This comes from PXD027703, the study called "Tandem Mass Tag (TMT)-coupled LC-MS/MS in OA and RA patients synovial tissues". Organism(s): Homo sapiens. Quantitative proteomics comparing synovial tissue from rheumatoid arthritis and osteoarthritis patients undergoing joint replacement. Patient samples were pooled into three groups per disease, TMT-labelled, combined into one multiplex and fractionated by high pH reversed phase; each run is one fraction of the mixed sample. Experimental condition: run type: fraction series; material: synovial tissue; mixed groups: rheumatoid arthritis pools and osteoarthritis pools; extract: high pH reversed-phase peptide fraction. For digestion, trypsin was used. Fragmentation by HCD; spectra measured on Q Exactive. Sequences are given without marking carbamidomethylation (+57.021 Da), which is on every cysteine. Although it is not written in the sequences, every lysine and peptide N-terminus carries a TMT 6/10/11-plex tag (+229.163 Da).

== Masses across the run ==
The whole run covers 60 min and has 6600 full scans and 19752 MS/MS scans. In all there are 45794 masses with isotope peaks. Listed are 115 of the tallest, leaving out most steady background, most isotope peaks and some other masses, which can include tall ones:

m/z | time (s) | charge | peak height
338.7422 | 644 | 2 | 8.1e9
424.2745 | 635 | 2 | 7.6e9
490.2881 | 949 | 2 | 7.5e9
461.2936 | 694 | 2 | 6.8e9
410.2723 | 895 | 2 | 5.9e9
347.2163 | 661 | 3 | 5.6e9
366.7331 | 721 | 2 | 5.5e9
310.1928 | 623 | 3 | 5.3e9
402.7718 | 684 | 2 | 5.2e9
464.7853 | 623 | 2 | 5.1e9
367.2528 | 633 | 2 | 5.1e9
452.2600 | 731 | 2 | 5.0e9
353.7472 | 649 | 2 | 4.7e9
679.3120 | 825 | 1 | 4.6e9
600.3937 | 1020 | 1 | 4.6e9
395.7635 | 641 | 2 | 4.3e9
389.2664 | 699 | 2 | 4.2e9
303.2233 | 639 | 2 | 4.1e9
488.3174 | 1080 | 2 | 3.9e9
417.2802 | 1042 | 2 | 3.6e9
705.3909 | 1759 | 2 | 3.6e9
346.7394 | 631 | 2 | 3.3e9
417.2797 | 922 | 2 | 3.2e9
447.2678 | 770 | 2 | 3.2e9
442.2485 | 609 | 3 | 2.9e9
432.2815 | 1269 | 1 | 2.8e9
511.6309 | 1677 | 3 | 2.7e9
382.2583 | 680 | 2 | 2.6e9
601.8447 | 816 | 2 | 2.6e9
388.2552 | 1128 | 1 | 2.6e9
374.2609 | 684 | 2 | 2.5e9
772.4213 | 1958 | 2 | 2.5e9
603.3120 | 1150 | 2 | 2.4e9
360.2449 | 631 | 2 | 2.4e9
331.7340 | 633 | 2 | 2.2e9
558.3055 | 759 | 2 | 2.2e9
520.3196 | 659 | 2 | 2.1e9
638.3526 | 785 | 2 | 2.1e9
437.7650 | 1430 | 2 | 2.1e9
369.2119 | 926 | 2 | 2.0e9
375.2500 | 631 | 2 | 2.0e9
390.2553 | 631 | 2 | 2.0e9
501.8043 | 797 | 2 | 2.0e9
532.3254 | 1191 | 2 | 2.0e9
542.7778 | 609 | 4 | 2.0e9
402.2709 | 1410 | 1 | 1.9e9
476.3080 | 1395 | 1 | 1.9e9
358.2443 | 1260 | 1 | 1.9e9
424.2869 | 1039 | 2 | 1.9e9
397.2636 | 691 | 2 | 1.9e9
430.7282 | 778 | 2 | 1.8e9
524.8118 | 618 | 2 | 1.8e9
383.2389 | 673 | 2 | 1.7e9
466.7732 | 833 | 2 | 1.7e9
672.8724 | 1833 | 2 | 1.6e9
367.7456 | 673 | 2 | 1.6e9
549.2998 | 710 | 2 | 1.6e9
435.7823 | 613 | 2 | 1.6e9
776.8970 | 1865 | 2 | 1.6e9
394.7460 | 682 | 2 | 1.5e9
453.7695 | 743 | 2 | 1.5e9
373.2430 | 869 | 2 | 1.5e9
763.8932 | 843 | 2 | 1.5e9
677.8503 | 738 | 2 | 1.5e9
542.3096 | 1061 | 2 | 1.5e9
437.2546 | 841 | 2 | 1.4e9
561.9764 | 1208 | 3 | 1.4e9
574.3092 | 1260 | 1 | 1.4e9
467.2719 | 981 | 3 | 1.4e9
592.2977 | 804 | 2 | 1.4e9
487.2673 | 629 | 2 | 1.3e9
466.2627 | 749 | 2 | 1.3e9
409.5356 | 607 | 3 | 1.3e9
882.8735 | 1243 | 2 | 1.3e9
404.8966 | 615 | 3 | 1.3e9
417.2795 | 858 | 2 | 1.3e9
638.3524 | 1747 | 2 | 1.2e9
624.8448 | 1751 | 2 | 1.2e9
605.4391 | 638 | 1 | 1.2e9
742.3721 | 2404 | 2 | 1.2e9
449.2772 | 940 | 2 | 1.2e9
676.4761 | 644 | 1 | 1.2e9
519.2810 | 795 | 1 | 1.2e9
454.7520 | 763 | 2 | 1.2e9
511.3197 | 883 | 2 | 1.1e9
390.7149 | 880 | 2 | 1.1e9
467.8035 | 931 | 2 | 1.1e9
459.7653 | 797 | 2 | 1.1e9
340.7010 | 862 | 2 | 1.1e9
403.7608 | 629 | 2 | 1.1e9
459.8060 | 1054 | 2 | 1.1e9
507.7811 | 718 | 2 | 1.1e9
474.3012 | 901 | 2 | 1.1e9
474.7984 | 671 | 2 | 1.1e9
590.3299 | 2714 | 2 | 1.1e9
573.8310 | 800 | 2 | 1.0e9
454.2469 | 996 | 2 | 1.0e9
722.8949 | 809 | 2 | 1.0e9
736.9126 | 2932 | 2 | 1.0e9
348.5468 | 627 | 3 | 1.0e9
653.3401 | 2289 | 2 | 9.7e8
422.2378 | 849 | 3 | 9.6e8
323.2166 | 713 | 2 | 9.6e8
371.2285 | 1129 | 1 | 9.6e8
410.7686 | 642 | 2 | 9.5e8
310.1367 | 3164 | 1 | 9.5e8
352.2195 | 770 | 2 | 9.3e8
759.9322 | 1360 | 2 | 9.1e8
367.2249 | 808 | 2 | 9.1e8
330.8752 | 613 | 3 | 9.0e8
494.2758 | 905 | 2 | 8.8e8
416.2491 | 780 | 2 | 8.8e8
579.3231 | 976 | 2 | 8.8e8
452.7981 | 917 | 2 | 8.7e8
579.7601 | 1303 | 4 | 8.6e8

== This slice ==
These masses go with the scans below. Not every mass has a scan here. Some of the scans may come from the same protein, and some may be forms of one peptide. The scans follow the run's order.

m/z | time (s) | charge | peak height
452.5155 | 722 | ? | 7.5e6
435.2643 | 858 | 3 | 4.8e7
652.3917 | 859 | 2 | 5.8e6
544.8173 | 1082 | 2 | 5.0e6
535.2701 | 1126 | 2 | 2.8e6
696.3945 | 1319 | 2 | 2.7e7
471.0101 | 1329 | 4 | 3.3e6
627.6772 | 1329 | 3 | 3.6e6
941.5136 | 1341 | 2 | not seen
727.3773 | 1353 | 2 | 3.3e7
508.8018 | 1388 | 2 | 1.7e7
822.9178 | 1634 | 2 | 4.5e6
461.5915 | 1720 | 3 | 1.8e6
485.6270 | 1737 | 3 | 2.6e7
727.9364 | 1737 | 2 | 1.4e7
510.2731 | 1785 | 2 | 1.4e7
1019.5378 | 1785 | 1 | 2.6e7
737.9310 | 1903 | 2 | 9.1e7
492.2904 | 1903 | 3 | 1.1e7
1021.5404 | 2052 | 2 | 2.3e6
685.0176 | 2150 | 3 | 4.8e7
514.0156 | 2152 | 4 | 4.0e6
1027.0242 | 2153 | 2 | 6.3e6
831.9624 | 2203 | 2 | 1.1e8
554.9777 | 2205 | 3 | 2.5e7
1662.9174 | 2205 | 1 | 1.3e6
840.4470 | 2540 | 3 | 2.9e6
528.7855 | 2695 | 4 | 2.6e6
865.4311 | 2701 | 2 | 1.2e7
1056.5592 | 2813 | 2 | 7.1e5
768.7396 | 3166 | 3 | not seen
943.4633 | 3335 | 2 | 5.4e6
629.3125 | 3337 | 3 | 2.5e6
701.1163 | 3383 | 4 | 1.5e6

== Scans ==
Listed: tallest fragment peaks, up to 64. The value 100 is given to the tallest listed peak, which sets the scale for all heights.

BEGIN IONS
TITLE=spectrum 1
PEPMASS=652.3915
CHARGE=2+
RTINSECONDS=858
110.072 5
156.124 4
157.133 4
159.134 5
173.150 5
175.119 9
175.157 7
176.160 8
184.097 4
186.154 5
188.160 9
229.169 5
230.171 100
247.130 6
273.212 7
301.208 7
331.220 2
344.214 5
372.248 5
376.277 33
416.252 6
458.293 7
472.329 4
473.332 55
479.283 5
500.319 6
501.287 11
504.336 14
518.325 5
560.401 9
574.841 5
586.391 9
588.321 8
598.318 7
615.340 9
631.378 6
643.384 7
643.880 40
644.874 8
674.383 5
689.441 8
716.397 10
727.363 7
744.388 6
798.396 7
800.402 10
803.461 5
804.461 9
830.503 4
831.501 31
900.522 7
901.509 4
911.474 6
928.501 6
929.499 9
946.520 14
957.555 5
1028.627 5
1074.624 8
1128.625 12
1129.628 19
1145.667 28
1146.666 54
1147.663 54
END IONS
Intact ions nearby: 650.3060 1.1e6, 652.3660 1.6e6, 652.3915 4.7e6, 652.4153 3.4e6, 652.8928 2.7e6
Shortlist:
- NRDEAIK: very strong
From: Myosin-9 (MYH9, P35579)
Fragment assignments:
230.171: tag ion
344.214: b1
376.277: y1
472.329: y2-17
500.319: b2
560.401: y3
598.318: b3-17
615.340: b3
643.384: precursor-18^2
643.880: precursor-17^2
689.441: y4
727.363: b4-17
744.388: b4
798.396: b5-17
804.461: y5
911.474: b6-17
928.501: b6

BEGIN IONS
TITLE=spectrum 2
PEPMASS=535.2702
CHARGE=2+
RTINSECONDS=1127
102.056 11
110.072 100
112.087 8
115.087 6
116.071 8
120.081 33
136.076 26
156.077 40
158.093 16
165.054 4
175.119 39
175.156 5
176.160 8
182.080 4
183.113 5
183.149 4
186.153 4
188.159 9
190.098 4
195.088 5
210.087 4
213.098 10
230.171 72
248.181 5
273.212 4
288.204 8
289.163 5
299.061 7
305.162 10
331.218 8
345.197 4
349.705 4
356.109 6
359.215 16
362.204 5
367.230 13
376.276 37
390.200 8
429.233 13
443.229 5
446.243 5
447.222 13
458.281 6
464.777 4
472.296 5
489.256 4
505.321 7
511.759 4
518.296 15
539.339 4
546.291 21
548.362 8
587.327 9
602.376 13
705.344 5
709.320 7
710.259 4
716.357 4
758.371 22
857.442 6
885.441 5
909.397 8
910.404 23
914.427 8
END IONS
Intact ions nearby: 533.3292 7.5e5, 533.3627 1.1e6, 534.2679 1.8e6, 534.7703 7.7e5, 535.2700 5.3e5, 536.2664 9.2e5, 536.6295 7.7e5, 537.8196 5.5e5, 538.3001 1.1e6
Shortlist:
- CGVPDVGH: very strong
From: Stromelysin-1 (MMP3, P08254) (or a close relative)
Fragment assignments:
110.072: imm. H
156.077: y1
195.088: y2-18
213.098: y2
230.171: tag ion
362.204: a1
390.200: b1
447.222: b2
518.296: a3
546.291: b3
758.371: b5
857.442: b6

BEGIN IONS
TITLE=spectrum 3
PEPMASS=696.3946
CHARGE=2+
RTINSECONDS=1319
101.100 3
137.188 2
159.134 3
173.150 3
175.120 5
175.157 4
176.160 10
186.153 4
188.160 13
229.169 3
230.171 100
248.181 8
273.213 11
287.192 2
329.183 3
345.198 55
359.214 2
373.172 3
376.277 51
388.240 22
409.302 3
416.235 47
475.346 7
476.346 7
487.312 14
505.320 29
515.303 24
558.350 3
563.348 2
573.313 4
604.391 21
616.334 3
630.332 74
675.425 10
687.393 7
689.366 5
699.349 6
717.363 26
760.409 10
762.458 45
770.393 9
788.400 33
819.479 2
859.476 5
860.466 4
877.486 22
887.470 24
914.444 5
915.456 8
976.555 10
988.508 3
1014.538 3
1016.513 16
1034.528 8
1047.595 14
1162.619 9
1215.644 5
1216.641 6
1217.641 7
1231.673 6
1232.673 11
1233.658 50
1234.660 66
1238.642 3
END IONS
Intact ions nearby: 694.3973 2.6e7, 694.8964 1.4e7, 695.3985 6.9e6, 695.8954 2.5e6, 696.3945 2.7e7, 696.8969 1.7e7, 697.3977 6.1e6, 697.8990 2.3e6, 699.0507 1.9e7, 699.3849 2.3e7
Shortlist:
- DAVDSAVEK: very strong
From: Stromelysin-1 (MMP3, P08254)
Fragment assignments:
230.171: tag ion
345.198: b1
373.172: int(AVDS)
376.277: y1
388.240: a2
416.235: b2
487.312: a3
505.320: y2
515.303: b3
604.391: y3
630.332: b4
675.425: y4
687.393: precursor-18^2
689.366: a5
699.349: b5-18
717.363: b5
760.409: a6
762.458: y5
770.393: b6-18
788.400: b6
859.476: y6-18
860.466: y6-17
877.486: y6
887.470: b7
976.555: y7
1016.513: b8
1047.595: y8

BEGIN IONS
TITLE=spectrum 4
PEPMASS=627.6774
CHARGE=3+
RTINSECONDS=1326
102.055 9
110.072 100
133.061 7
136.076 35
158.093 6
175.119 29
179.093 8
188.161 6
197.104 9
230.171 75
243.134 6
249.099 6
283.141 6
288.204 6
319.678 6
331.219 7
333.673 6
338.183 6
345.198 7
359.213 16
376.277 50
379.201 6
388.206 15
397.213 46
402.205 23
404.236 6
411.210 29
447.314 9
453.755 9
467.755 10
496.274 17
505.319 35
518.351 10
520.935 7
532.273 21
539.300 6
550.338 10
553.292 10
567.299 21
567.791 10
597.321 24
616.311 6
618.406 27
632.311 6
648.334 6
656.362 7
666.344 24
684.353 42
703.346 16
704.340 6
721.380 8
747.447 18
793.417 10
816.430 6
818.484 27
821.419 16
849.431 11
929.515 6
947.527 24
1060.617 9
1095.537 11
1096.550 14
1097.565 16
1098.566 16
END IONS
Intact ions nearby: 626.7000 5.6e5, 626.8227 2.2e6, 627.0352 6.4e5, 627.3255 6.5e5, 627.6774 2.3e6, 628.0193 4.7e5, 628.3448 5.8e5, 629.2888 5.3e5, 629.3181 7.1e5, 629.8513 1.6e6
Shortlist:
- EHTSHLEAELEK: very strong
From: Ribosome-binding protein 1 (RRBP1, Q9P2E9)
Fragment assignments:
102.055: imm. E
110.072: imm. H
230.171: tag ion
243.134: int(LE)
331.219: a1
333.673: b4-18^2
338.183: int(SHL)
359.213: b1
376.277: y1
402.205: b5-18^2
411.210: b5^2
467.755: b6^2
496.274: b2
505.319: y2
532.273: b7^2
567.791: b8^2
597.321: b3
618.406: y3
632.311: b9^2
656.362: a4
666.344: b4-18
684.353: b4
747.447: y4
793.417: a5
818.484: y5
821.419: b5
929.515: y6-18
947.527: y6
1060.617: y7

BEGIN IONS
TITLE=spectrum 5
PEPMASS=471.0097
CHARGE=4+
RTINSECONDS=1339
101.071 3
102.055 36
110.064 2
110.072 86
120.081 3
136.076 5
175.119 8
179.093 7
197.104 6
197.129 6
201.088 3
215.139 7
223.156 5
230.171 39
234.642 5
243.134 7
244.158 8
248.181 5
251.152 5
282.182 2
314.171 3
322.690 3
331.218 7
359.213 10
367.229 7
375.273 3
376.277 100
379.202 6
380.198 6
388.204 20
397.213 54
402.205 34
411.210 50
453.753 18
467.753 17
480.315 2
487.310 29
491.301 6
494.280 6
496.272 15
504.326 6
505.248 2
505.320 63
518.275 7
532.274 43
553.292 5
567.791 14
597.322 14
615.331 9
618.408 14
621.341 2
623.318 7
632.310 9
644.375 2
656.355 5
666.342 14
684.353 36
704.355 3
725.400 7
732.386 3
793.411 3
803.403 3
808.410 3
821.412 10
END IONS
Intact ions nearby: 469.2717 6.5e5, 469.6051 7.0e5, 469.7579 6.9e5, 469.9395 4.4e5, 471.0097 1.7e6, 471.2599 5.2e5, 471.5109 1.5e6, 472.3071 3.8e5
Same neutral mass as scan 4, in a different charge state and at about the same time. Shared peaks include that scan's b5^2, b6^2, b7^2, b8^2, b9^2, y1, y2 and y3.
Shortlist:
- EHTSHLEAELEK: very strong
From: Ribosome-binding protein 1 (RRBP1, Q9P2E9)
Fragment assignments:
102.055: imm. E
110.072: imm. H
201.088: int(EA)
215.139: int(LE-28)
223.156: int(HL-28)
230.171: tag ion
243.134: int(LE)
244.158: y2-18^2
251.152: int(HL)
314.171: int(LEA)
331.218: a1
359.213: b1
376.277: y1
402.205: b5-18^2
411.210: b5^2
467.753: b6^2
487.310: y2-18
496.272: b2
505.320: y2
532.274: b7^2
567.791: b8^2
597.322: b3
618.408: y3
632.310: b9^2
656.355: a4
666.342: b4-18
684.353: b4
803.403: b5-18
821.412: b5

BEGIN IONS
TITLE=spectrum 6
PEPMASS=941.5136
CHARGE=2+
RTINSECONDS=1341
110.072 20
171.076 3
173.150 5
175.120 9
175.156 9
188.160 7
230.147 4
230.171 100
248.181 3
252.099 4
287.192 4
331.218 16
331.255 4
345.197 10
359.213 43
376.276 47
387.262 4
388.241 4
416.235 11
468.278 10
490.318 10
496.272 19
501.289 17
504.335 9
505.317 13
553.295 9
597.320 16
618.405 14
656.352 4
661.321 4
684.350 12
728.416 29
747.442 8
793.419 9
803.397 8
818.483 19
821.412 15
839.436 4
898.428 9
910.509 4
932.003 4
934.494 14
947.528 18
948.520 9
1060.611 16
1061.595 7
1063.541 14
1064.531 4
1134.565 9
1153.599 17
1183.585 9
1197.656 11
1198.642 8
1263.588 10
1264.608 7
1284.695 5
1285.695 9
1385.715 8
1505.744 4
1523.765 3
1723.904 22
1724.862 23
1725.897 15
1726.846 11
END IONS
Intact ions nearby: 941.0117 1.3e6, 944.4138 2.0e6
Shortlist:
- EHTSHLEAELEK isolated at M+1: very strong
From: Ribosome-binding protein 1 (RRBP1, Q9P2E9)
Fragment assignments:
110.072: imm. H
230.171: tag ion
331.218: a1
359.213: b1
376.276: y1
468.278: a2
496.272: b2
505.317: y2
597.320: b3
618.405: y3
684.350: b4
747.442: y4
793.419: a5
803.397: b5-18
818.483: y5
821.412: b5
932.003: precursor-18^2
934.494: b6
947.528: y6
1060.611: y7
1063.541: b7
1134.565: b8
1197.656: y8
1284.695: y9
1285.695: y9 isotope
1505.744: b11

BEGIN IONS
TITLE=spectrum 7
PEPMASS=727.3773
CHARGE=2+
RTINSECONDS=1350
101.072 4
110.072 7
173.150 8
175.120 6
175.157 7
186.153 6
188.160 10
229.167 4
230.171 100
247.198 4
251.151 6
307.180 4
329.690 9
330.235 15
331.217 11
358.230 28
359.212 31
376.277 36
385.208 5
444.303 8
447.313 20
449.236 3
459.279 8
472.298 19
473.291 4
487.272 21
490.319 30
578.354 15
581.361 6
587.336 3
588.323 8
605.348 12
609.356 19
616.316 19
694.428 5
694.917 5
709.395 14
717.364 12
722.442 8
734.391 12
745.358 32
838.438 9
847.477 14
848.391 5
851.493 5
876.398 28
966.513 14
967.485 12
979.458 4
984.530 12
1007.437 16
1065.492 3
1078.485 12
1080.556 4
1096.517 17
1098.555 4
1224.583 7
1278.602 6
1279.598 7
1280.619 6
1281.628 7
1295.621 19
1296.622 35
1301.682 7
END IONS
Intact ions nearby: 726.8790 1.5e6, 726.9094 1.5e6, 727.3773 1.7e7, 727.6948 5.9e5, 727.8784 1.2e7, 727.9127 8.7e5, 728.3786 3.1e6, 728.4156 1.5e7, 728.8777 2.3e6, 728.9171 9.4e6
Shortlist:
- QEEEMMAK: very strong
From: Myosin-9 (MYH9, P35579)
Fragment assignments:
101.072: imm. Q
230.171: tag ion
330.235: a1
358.230: b1
376.277: y1
447.313: y2
459.279: a2
487.272: b2
578.354: y3
588.323: a3
616.316: b3
709.395: y4
717.364: a4
745.358: b4
838.438: y5
876.398: b5
967.485: y6
1007.437: b6
1078.485: b7
1096.517: y7

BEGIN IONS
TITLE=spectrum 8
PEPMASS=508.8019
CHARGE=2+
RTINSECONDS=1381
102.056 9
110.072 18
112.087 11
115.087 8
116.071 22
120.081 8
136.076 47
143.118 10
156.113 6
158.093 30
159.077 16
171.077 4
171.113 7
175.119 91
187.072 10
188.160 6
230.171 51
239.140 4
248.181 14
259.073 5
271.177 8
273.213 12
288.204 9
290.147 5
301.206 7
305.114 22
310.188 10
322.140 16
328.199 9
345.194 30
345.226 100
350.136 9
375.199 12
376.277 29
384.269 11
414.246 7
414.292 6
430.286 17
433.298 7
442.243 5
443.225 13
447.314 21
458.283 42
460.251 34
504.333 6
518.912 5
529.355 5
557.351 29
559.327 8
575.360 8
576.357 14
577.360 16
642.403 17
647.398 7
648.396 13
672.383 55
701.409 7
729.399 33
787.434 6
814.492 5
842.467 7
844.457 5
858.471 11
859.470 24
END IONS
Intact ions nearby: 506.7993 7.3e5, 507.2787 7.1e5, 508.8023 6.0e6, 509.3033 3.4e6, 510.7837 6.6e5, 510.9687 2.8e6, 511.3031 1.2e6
Shortlist: no confident match

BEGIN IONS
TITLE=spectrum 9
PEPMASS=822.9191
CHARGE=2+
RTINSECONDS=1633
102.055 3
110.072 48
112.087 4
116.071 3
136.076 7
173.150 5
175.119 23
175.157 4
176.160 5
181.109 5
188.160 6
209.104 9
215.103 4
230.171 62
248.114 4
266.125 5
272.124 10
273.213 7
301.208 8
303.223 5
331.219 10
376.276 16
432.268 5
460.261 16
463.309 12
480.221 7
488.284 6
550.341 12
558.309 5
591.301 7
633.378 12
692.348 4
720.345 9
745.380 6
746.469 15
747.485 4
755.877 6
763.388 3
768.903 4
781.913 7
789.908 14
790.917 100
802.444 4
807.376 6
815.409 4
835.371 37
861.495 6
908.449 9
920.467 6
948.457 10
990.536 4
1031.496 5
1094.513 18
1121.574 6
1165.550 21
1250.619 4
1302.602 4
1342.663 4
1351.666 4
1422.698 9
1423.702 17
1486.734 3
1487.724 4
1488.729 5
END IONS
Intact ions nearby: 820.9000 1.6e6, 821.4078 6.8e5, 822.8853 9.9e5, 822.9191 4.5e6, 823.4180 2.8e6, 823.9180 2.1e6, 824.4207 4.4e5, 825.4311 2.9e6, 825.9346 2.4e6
Shortlist:
- TEMEDLM[Oxidation]SSK: very strong
From: Myosin-9 (MYH9, P35579)
Fragment assignments:
102.055: imm. E
230.171: tag ion
303.223: a1
331.219: b1
376.276: y1
432.268: a2
460.261: b2
463.309: y2
550.341: y3
591.301: b3
633.378: y4-64
692.348: a4
720.345: b4
790.917: precursor-64^2
807.376: a5
835.371: b5
861.495: y6-64
920.467: a6
948.457: b6
990.536: y7-64
1031.496: b7-64
1121.574: y8-64
1250.619: y9-64

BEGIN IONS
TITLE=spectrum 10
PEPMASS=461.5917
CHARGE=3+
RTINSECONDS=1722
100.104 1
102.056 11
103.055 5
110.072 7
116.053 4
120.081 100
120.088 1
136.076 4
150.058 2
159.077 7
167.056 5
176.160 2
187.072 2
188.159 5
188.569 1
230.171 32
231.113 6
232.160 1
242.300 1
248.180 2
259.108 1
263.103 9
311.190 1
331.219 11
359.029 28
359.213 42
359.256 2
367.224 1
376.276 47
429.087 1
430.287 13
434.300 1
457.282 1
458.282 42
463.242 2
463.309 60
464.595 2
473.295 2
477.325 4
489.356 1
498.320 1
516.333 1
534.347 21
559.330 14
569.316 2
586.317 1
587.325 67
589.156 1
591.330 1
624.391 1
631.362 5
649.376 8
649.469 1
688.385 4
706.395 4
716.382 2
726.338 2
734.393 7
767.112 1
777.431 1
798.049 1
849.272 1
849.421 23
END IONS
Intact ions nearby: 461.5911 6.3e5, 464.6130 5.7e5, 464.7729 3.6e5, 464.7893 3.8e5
Shortlist:
- EVEFDASK: very strong
From: Myosin light chain 3 (MYL3, P08590)
Fragment assignments:
102.056: imm. E
120.081: imm. F
159.077: int(AS)
187.072: int(DA)
230.171: tag ion
232.160: y2^2
263.103: int(FD)
331.219: a1
359.213: b1
376.276: y1
430.287: a2
458.282: b2
463.242: y6^2
463.309: y2
516.333: y3-18
534.347: y3
559.330: a3
569.316: b3-18
587.325: b3
631.362: y4-18
649.376: y4
706.395: a4
716.382: b4-18
734.393: b4
849.421: b5

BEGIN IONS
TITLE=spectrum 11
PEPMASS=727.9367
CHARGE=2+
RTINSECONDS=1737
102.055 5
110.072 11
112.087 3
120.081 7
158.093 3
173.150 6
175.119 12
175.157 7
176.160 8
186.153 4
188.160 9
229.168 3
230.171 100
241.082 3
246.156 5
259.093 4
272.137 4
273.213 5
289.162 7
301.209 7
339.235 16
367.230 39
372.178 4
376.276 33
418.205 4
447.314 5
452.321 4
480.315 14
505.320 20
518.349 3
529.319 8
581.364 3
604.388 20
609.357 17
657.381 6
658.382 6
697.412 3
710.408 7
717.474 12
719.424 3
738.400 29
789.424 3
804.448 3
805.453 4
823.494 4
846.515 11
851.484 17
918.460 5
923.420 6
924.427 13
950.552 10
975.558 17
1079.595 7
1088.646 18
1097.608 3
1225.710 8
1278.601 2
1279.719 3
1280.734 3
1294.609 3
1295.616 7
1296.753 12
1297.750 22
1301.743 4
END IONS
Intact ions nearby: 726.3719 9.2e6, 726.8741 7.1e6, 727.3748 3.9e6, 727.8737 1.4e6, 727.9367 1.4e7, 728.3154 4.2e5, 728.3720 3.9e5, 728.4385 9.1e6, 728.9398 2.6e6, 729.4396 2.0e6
Shortlist:
- HLEEIVEK: very strong
From: Ribosome-binding protein 1 (RRBP1, Q9P2E9)
Fragment assignments:
102.055: imm. E
110.072: imm. H
230.171: tag ion
241.082: int(EE-18)
259.093: int(EE)
339.235: a1
367.230: b1
372.178: int(LEE)
376.276: y1
452.321: a2
480.315: b2
505.320: y2
581.364: a3
604.388: y3
609.357: b3
710.408: a4
717.474: y4
719.424: precursor-17^2
738.400: b4
823.494: a5
846.515: y5
851.484: b5
950.552: b6
975.558: y6
1079.595: b7
1088.646: y7

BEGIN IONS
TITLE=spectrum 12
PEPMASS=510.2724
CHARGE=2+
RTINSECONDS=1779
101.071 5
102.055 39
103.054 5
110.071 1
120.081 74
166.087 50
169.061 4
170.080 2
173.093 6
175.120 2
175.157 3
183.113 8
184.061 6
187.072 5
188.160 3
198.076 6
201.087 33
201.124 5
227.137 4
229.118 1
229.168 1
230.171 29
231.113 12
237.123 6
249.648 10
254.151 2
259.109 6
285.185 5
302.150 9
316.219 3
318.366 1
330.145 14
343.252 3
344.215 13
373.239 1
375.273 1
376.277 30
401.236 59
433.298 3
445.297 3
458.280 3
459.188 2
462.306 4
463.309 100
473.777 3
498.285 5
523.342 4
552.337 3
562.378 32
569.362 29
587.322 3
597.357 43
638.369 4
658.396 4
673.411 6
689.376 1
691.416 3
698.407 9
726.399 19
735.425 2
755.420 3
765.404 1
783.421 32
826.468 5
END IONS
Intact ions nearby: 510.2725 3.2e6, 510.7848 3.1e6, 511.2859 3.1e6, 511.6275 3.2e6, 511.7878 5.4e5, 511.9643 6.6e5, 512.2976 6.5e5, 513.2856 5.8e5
Shortlist:
- NGPVEGAF: very strong
From: Cathepsin B (CTSB, P07858)
Fragment assignments:
102.055: imm. E
120.081: imm. F
166.087: y1
230.171: tag ion
237.123: y2
254.151: int(GPV)
316.219: a1
344.215: b1
373.239: a2
401.236: b2
498.285: b3
569.362: a4
597.357: b4
698.407: a5
726.399: b5
765.404: b6-18
783.421: b6

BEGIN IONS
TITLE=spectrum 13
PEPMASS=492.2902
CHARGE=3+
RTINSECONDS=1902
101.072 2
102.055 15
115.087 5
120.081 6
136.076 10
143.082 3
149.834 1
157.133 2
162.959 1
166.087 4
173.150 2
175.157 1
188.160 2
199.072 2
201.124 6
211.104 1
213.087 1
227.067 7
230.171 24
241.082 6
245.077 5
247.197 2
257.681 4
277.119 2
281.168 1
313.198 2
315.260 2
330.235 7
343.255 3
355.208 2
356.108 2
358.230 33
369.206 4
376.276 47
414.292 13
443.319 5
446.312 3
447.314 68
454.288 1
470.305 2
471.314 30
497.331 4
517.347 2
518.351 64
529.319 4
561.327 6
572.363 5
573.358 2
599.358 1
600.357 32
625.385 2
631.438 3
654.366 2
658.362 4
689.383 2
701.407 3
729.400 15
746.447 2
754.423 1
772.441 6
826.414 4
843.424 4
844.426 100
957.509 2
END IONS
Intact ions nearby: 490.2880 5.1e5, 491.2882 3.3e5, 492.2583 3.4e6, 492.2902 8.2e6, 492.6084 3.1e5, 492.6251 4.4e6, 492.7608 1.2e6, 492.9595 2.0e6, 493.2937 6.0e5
Shortlist:
- QLEEDIAAK: very strong
From: Isoform 6 of Tropomyosin alpha-1 chain (TPM1, P09493-6)
Fragment assignments:
101.072: imm. Q
102.055: imm. E
115.087: int(AA-28)
143.082: int(AA)
227.067: int(ED-18)
230.171: tag ion
245.077: int(ED)
330.235: a1
358.230: b1
376.276: y1
443.319: a2
447.314: y2
454.288: b2-17
471.314: b2
518.351: y3
572.363: a3
600.357: b3
631.438: y4
701.407: a4
729.400: b4
826.414: b5-18
844.426: b5
957.509: b6

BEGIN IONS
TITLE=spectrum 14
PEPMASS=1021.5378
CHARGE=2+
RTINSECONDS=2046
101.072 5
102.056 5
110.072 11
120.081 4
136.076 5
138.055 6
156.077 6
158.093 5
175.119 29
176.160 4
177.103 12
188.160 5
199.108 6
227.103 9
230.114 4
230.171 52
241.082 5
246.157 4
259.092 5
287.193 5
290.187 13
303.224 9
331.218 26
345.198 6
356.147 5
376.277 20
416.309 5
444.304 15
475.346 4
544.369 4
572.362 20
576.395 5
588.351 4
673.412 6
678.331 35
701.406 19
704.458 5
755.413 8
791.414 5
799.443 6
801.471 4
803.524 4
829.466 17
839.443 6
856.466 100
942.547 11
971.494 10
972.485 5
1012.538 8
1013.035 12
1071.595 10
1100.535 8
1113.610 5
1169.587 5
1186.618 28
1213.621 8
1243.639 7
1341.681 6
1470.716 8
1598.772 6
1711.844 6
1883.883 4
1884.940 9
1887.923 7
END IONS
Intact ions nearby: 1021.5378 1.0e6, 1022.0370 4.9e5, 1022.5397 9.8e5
Shortlist:
- TLQEQLEN[Deamidated]GPNTQLAR: very strong
From: Ribosome-binding protein 1 (RRBP1, Q9P2E9)
Fragment assignments:
101.072: imm. Q
102.056: imm. E
158.093: y1-17
175.119: y1
230.114: int(TQ)
230.171: tag ion
246.157: y2
303.224: a1
331.218: b1
416.309: a2
444.304: b2
544.369: a3
572.362: b3
588.351: y5
673.412: a4
701.406: b4
799.443: y7
801.471: a5
829.466: b5
839.443: y8-17
856.466: y8
942.547: b6
971.494: y9
1012.538: precursor-18^2
1013.035: precursor-17^2
1071.595: b7
1100.535: y10
1169.587: b8-17
1186.618: b8
1213.621: y11
1243.639: b9
1341.681: y12
1470.716: y13
1598.772: y14

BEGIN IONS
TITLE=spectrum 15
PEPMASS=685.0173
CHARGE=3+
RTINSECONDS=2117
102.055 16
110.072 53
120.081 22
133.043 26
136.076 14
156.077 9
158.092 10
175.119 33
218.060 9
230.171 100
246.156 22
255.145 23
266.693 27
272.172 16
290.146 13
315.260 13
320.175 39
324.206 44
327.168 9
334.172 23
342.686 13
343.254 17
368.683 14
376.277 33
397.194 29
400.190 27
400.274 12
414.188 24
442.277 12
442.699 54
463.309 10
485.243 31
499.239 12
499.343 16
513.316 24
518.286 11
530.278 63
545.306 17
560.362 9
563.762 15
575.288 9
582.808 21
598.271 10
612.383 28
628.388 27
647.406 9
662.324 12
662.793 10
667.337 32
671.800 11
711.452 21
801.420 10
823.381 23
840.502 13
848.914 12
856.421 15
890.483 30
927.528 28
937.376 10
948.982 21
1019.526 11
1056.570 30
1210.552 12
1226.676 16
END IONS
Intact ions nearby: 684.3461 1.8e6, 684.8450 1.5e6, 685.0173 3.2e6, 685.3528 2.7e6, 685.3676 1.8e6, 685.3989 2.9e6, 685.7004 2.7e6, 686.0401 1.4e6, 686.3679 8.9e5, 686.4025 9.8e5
Shortlist:
- GQDHCGIESEVVAGIPR: very strong
From: Cathepsin B (CTSB, P07858)
Fragment assignments:
102.055: imm. E
110.072: imm. H
133.043: imm. C(cam)
158.092: y1-17
175.119: y1
218.060: int(CG)
230.171: tag ion
255.145: y2-17
272.172: y2
334.172: b4^2
414.188: b5^2
442.277: y4
442.699: b6^2
499.239: b7^2
513.316: y5
530.278: b3
563.762: b8^2
598.271: b9-18^2
612.383: y6
662.793: b10-18^2
667.337: b4
671.800: b10^2
711.452: y7
840.502: y8
927.528: y9
1056.570: y10
1226.676: y12

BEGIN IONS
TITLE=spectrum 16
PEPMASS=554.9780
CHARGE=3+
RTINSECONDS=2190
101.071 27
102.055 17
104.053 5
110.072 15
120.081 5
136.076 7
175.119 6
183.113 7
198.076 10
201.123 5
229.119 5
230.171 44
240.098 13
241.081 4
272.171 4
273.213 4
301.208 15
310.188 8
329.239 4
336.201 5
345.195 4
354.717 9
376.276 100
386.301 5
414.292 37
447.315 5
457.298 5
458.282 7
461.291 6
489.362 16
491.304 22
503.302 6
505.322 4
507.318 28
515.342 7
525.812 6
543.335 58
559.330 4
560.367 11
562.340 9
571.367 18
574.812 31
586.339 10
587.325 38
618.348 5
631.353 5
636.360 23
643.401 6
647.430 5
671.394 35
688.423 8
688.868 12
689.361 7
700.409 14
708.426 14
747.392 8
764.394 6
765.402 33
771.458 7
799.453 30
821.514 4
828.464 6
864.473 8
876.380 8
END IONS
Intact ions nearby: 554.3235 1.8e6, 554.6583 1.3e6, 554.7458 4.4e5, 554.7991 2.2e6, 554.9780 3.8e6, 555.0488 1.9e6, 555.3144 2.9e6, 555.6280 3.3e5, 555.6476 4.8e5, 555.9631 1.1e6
Shortlist:
- ALEQQVEEMK: very strong
From: Myosin-9 (MYH9, P35579)
Fragment assignments:
101.071: imm. Q
102.055: imm. E
104.053: imm. M
201.123: int(VE-28)
229.119: int(VE)
230.171: tag ion
273.213: a1
301.208: b1
376.276: y1
386.301: a2
414.292: b2
507.318: y2
515.342: a3
543.335: b3
618.348: y3-18
636.360: y3
643.401: a4
671.394: b4
747.392: y4-18
765.402: y4
771.458: a5
799.453: b5
864.473: y5

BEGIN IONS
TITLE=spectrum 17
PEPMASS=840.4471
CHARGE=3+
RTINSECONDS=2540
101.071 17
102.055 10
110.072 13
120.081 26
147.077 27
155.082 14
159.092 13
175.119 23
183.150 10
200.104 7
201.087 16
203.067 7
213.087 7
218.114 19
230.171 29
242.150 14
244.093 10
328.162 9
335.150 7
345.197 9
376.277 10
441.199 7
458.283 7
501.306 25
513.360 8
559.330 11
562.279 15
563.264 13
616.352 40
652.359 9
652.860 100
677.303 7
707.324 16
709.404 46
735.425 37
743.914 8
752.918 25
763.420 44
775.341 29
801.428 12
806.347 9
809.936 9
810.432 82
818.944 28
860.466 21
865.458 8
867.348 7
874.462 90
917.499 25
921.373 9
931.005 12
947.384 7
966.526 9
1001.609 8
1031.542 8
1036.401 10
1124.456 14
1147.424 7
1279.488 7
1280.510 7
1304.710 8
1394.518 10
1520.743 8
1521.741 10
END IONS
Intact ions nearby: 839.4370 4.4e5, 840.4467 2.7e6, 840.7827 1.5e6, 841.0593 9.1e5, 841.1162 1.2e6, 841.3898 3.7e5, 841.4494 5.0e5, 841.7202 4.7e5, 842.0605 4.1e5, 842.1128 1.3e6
Shortlist:
- KLEGDSTDLSDQIAELQAQ: very strong
From: Myosin-9 (MYH9, P35579)
Fragment assignments:
101.071: imm. Q
102.055: imm. E
147.077: y1
200.104: y2-18
201.087: y2-17
203.067: int(DS)
218.114: y2
230.171: tag ion
242.150: int(QI)
244.093: int(DQ)
328.162: y3-18
501.306: b5^2
652.860: b8^2
709.404: b9^2
743.914: b10-18^2
752.918: b10^2
801.428: b11-18^2
810.432: b11^2
865.458: b12-18^2
874.462: b12^2
931.005: b13^2
966.526: b14^2
1001.609: b5
1304.710: b8

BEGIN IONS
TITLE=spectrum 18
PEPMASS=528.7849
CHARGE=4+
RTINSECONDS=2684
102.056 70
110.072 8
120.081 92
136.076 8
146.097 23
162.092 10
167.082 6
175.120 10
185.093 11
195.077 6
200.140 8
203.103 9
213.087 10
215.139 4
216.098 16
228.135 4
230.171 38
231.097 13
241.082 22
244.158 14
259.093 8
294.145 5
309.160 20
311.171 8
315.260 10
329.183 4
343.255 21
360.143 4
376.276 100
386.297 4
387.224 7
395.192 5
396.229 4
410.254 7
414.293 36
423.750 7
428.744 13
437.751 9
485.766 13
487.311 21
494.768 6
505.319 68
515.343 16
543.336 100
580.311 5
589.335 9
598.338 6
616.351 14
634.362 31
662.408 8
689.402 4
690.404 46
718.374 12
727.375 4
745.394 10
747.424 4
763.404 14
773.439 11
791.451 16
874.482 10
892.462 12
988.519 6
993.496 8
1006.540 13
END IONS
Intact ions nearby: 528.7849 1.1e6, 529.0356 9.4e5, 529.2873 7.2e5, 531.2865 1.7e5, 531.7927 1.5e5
Shortlist:
- IAEFTTNLTEEEEK: very strong
From: Myosin-9 (MYH9, P35579)
Fragment assignments:
102.056: imm. E
120.081: imm. F
185.093: int(TT-18)
200.140: int(NL-28)
203.103: int(TT)
213.087: int(TE-18)
215.139: int(LT)
216.098: int(TN)
228.135: int(NL)
230.171: tag ion
231.097: int(TE)
241.082: int(EE-18)
244.158: y2-18^2
259.093: int(EE)
311.171: int(TNL-18)
315.260: a1
329.183: int(TNL)
343.255: b1
360.143: int(TEE)
376.276: y1
386.297: a2
414.293: b2
487.311: y2-18
505.319: y2
515.343: a3
543.336: b3
616.351: y3-18
634.362: y3
662.408: a4
690.404: b4
745.394: y4-18
763.404: y4
773.439: b5-18
791.451: b5
874.482: b6-18
993.496: y6
1006.540: b7

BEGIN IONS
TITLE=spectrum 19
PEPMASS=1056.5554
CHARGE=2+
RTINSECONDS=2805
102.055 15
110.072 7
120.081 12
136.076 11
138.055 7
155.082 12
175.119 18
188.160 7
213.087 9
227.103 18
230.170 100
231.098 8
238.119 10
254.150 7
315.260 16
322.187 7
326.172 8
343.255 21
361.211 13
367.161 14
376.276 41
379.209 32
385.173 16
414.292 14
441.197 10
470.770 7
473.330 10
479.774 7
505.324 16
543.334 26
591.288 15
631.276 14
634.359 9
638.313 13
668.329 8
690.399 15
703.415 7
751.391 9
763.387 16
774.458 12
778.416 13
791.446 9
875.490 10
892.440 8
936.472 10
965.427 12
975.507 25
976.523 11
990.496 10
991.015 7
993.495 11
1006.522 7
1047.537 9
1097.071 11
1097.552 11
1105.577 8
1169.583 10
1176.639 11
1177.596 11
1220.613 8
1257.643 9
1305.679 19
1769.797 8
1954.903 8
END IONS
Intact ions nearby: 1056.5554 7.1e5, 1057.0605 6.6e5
The same neutral mass as scan 18, in a different charge state, but 2 min later. Shared peaks include scan 18's b3, b4, b5, b7, y1, y2, y3 and y6.
Shortlist:
- IAEFTTNLTEEEEK: strong
From: Myosin-9 (MYH9, P35579)
Fragment assignments:
102.055: imm. E
120.081: imm. F
230.170: tag ion
315.260: a1
343.255: b1
376.276: y1
414.292: b2
505.324: y2
543.334: b3
634.359: y3
690.399: b4
791.446: b5
892.440: y5
993.495: y6
1006.522: b7
1047.537: precursor-18^2
1220.613: y8

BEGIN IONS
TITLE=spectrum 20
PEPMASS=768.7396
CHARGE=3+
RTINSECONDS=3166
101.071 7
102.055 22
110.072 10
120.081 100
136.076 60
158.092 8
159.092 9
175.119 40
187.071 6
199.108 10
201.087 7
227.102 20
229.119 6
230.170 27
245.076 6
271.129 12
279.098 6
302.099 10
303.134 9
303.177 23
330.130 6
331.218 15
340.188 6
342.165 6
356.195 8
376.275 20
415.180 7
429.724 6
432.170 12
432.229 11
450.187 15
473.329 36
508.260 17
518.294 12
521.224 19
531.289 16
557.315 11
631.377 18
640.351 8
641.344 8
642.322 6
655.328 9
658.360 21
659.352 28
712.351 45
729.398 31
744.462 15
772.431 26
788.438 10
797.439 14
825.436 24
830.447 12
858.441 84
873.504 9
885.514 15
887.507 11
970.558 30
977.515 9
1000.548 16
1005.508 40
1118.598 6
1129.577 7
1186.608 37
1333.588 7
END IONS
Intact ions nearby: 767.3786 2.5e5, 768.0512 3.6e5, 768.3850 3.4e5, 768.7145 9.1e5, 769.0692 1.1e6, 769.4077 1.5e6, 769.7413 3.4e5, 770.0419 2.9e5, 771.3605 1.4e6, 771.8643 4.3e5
Shortlist:
- TPETAEFLGEDLLQVEQR: very strong
From: SH3 domain-binding protein 1 (SH3BP1, Q9Y3L3)
Fragment assignments:
101.071: imm. Q
102.055: imm. E
120.081: imm. F
158.092: y1-17
175.119: y1
187.071: int(GE)
199.108: int(PE-28)
201.087: int(AE)
227.102: int(PE)
229.119: int(DL)
230.170: tag ion
245.076: int(ED)
302.099: int(GED)
303.177: y2
331.218: b1
415.180: int(LGED)
531.289: y4
557.315: b3
640.351: b4-18
641.344: y5-18
642.322: y5-17
658.360: b4
659.352: y5
729.398: b5
772.431: y6
830.447: a6
858.441: b6
885.514: y7
977.515: a7
1000.548: y8
1005.508: b7
1118.598: b8
1129.577: y9
1186.608: y10

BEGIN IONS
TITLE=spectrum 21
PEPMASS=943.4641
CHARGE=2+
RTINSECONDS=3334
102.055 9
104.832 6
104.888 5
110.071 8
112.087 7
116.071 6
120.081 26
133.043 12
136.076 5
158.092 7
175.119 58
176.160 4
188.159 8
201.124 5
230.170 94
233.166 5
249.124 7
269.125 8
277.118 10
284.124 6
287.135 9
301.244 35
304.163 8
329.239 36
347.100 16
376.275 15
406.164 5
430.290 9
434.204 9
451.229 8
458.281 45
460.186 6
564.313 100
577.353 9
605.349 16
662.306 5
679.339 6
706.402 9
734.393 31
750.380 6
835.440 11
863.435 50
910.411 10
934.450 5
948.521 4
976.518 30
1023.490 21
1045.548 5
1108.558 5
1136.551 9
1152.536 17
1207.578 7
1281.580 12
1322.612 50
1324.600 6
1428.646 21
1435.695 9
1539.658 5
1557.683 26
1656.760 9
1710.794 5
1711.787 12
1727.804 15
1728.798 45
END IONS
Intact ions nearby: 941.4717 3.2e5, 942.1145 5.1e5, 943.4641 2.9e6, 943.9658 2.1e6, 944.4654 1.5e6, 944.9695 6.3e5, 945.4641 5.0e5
Shortlist:
- VEFEELCADLFER: very strong
From: Hypoxia up-regulated protein 1 (HYOU1, Q9Y4L1)
Fragment assignments:
102.055: imm. E
112.087: imm. R-17
120.081: imm. F
133.043: imm. C(cam)
158.092: y1-17
175.119: y1
230.170: tag ion
249.124: int(EF-28)
277.118: int(EF)
287.135: y2-17
301.244: a1
304.163: y2
329.239: b1
347.100: int(CAD)
406.164: int(EFE)
430.290: a2
434.204: y3-17
451.229: y3
458.281: b2
460.186: int(LCAD)
564.313: y4
577.353: a3
605.349: b3
679.339: y5
706.402: a4
734.393: b4
750.380: y6
835.440: a5
863.435: b5
910.411: y7
934.450: precursor-18^2
948.521: a6
976.518: b6
1023.490: y8
1108.558: a7
1136.551: b7
1152.536: y9
1207.578: b8
1281.580: y10
1322.612: b9
1428.646: y11
1435.695: b10
1557.683: y12

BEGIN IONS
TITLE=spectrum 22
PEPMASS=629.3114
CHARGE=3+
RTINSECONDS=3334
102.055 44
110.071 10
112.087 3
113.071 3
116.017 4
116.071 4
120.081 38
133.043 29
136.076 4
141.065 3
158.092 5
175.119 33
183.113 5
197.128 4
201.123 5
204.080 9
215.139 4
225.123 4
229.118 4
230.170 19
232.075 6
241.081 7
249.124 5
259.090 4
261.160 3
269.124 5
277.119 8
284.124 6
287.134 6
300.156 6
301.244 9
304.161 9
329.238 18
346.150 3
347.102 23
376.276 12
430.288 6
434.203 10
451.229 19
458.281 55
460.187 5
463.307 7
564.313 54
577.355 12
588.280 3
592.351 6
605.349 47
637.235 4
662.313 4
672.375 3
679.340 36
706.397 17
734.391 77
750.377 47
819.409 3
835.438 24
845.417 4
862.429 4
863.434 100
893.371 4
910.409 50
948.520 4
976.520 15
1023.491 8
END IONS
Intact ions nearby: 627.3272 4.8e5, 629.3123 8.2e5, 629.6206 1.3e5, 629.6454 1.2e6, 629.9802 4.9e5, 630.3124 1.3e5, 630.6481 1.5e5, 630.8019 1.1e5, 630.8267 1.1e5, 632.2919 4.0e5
The same neutral mass as scan 21, at another charge and at about the same time. The peaks in common include scan 21's y1, y2, y3, y4, y5, y6, y7 and y8.
Shortlist:
- VEFEELCADLFER: very strong
From: Hypoxia up-regulated protein 1 (HYOU1, Q9Y4L1)
Fragment assignments:
102.055: imm. E
112.087: imm. R-17
120.081: imm. F
133.043: imm. C(cam)
158.092: y1-17
175.119: y1
201.123: int(DL-28)
204.080: int(CA-28)
229.118: int(DL)
230.170: tag ion
232.075: int(CA)
241.081: int(EE-18)
249.124: int(EF-28)
259.090: int(EE)
261.160: int(LF)
277.119: int(EF)
287.134: y2-17
300.156: int(ADL)
301.244: a1
304.161: y2
329.238: b1
347.102: int(CAD)
430.288: a2
434.203: y3-17
451.229: y3
458.281: b2
460.187: int(LCAD)
564.313: y4
577.355: a3
605.349: b3
662.313: y5-17
679.340: y5
706.397: a4
734.391: b4
750.377: y6
835.438: a5
845.417: b5-18
863.434: b5
910.409: y7
948.520: a6
976.520: b6
1023.491: y8

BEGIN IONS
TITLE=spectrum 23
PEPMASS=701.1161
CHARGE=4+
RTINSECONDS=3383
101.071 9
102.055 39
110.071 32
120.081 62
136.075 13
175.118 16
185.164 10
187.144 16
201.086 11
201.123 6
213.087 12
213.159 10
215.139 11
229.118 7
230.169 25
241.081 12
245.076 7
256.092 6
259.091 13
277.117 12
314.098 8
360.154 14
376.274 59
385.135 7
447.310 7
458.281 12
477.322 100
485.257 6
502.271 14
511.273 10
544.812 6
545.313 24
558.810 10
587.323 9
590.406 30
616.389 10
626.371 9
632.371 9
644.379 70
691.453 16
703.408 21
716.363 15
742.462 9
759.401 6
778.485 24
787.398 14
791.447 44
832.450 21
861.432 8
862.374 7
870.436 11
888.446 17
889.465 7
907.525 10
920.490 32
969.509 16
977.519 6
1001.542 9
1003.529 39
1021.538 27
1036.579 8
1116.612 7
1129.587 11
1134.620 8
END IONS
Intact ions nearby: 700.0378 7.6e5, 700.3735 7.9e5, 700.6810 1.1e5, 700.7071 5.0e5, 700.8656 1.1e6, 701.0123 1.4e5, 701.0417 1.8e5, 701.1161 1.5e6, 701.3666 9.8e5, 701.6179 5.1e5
Shortlist:
- VESVFETLVEDSAEEESTLTK isolated at M+1: very strong
From: Hypoxia up-regulated protein 1 (HYOU1, Q9Y4L1)
Fragment assignments:
102.055: imm. E
120.081: imm. F
185.164: int(LV-28)
187.144: int(TL-28)
201.086: int(AE)
201.123: int(VE-28)
213.159: int(LV)
215.139: int(TL)
229.118: int(VE)
230.169: tag ion
241.081: int(EE-18)
245.076: int(ED)
259.091: int(EE)
277.117: int(FE)
376.274: y1
458.281: b2
477.322: y2
545.313: b3
590.406: y3
616.389: a4
626.371: b4-18
644.379: b4
691.453: y4
778.485: y5
791.447: b5
907.525: y6
920.490: b6
1003.529: b7-18
1021.538: b7
1036.579: y7
1116.612: b8-18
1134.620: b8

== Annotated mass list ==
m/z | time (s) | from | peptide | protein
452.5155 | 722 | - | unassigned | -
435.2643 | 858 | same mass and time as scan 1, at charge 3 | NRDEAIK | MYH9
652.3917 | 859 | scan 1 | NRDEAIK | MYH9
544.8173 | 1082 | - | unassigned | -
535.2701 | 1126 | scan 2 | CGVPDVGH | MMP3 (or a close relative)
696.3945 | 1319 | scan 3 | DAVDSAVEK | MMP3
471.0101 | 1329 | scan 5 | EHTSHLEAELEK | RRBP1
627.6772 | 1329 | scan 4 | EHTSHLEAELEK | RRBP1
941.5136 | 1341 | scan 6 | EHTSHLEAELEK isolated at M+1 | RRBP1
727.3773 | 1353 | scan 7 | QEEEMMAK | MYH9
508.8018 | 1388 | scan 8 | unassigned | -
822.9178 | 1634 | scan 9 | TEMEDLM[Oxidation]SSK | MYH9
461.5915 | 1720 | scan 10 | EVEFDASK | MYL3
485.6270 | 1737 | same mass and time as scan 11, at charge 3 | HLEEIVEK | RRBP1
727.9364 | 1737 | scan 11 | HLEEIVEK | RRBP1
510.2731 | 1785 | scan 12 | NGPVEGAF | CTSB
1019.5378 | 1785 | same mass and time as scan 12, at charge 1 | NGPVEGAF | CTSB
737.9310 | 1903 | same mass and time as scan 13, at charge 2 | QLEEDIAAK | TPM1
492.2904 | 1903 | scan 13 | QLEEDIAAK | TPM1
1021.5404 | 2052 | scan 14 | TLQEQLEN[Deamidated]GPNTQLAR | RRBP1
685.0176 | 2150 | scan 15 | GQDHCGIESEVVAGIPR | CTSB
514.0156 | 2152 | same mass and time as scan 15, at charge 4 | GQDHCGIESEVVAGIPR | CTSB
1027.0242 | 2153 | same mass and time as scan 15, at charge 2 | GQDHCGIESEVVAGIPR | CTSB
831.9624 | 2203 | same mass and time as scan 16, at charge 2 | ALEQQVEEMK | MYH9
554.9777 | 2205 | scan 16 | ALEQQVEEMK | MYH9
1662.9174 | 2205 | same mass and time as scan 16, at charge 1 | ALEQQVEEMK | MYH9
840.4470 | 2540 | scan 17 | KLEGDSTDLSDQIAELQAQ | MYH9
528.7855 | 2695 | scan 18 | IAEFTTNLTEEEEK | MYH9
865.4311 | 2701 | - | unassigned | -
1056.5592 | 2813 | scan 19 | IAEFTTNLTEEEEK | MYH9
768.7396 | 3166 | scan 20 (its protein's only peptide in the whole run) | TPETAEFLGEDLLQVEQR | SH3BP1 (rests on one peptide)
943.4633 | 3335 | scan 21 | VEFEELCADLFER | HYOU1
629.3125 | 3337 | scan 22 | VEFEELCADLFER | HYOU1
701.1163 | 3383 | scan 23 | VESVFETLVEDSAEEESTLTK isolated at M+1 | HYOU1

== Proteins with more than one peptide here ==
- Scans 1, 7, 9, 16, 17, 18 and 19: 6 peptides of Myosin-9 (MYH9, P35579). These scans cover residues 843-850, 1001-1014, 1052-1070, 1504-1513, 1529-1538 and 1632-1638 of its 1960 residues.
- Scans 2 and 3: 2 peptides of Stromelysin-1 (MMP3, P08254). These scans cover residues 92-99 and 128-136 of its 477 residues. 1 of the peptides could also come from a close relative.
- Scans 4, 5, 6, 11 and 14: 3 peptides of Ribosome-binding protein 1 (RRBP1, Q9P2E9). These scans cover residues 782-797, 1176-1183 and 1196-1207 of its 1410 residues.
- Scans 12 and 15: 2 peptides of Cathepsin B (CTSB, P07858). These scans cover residues 246-253 and 315-331 of its 339 residues.
- Scans 21, 22 and 23: 2 peptides of Hypoxia up-regulated protein 1 (HYOU1, Q9Y4L1). These scans cover residues 346-358 and 556-576 of its 999 residues.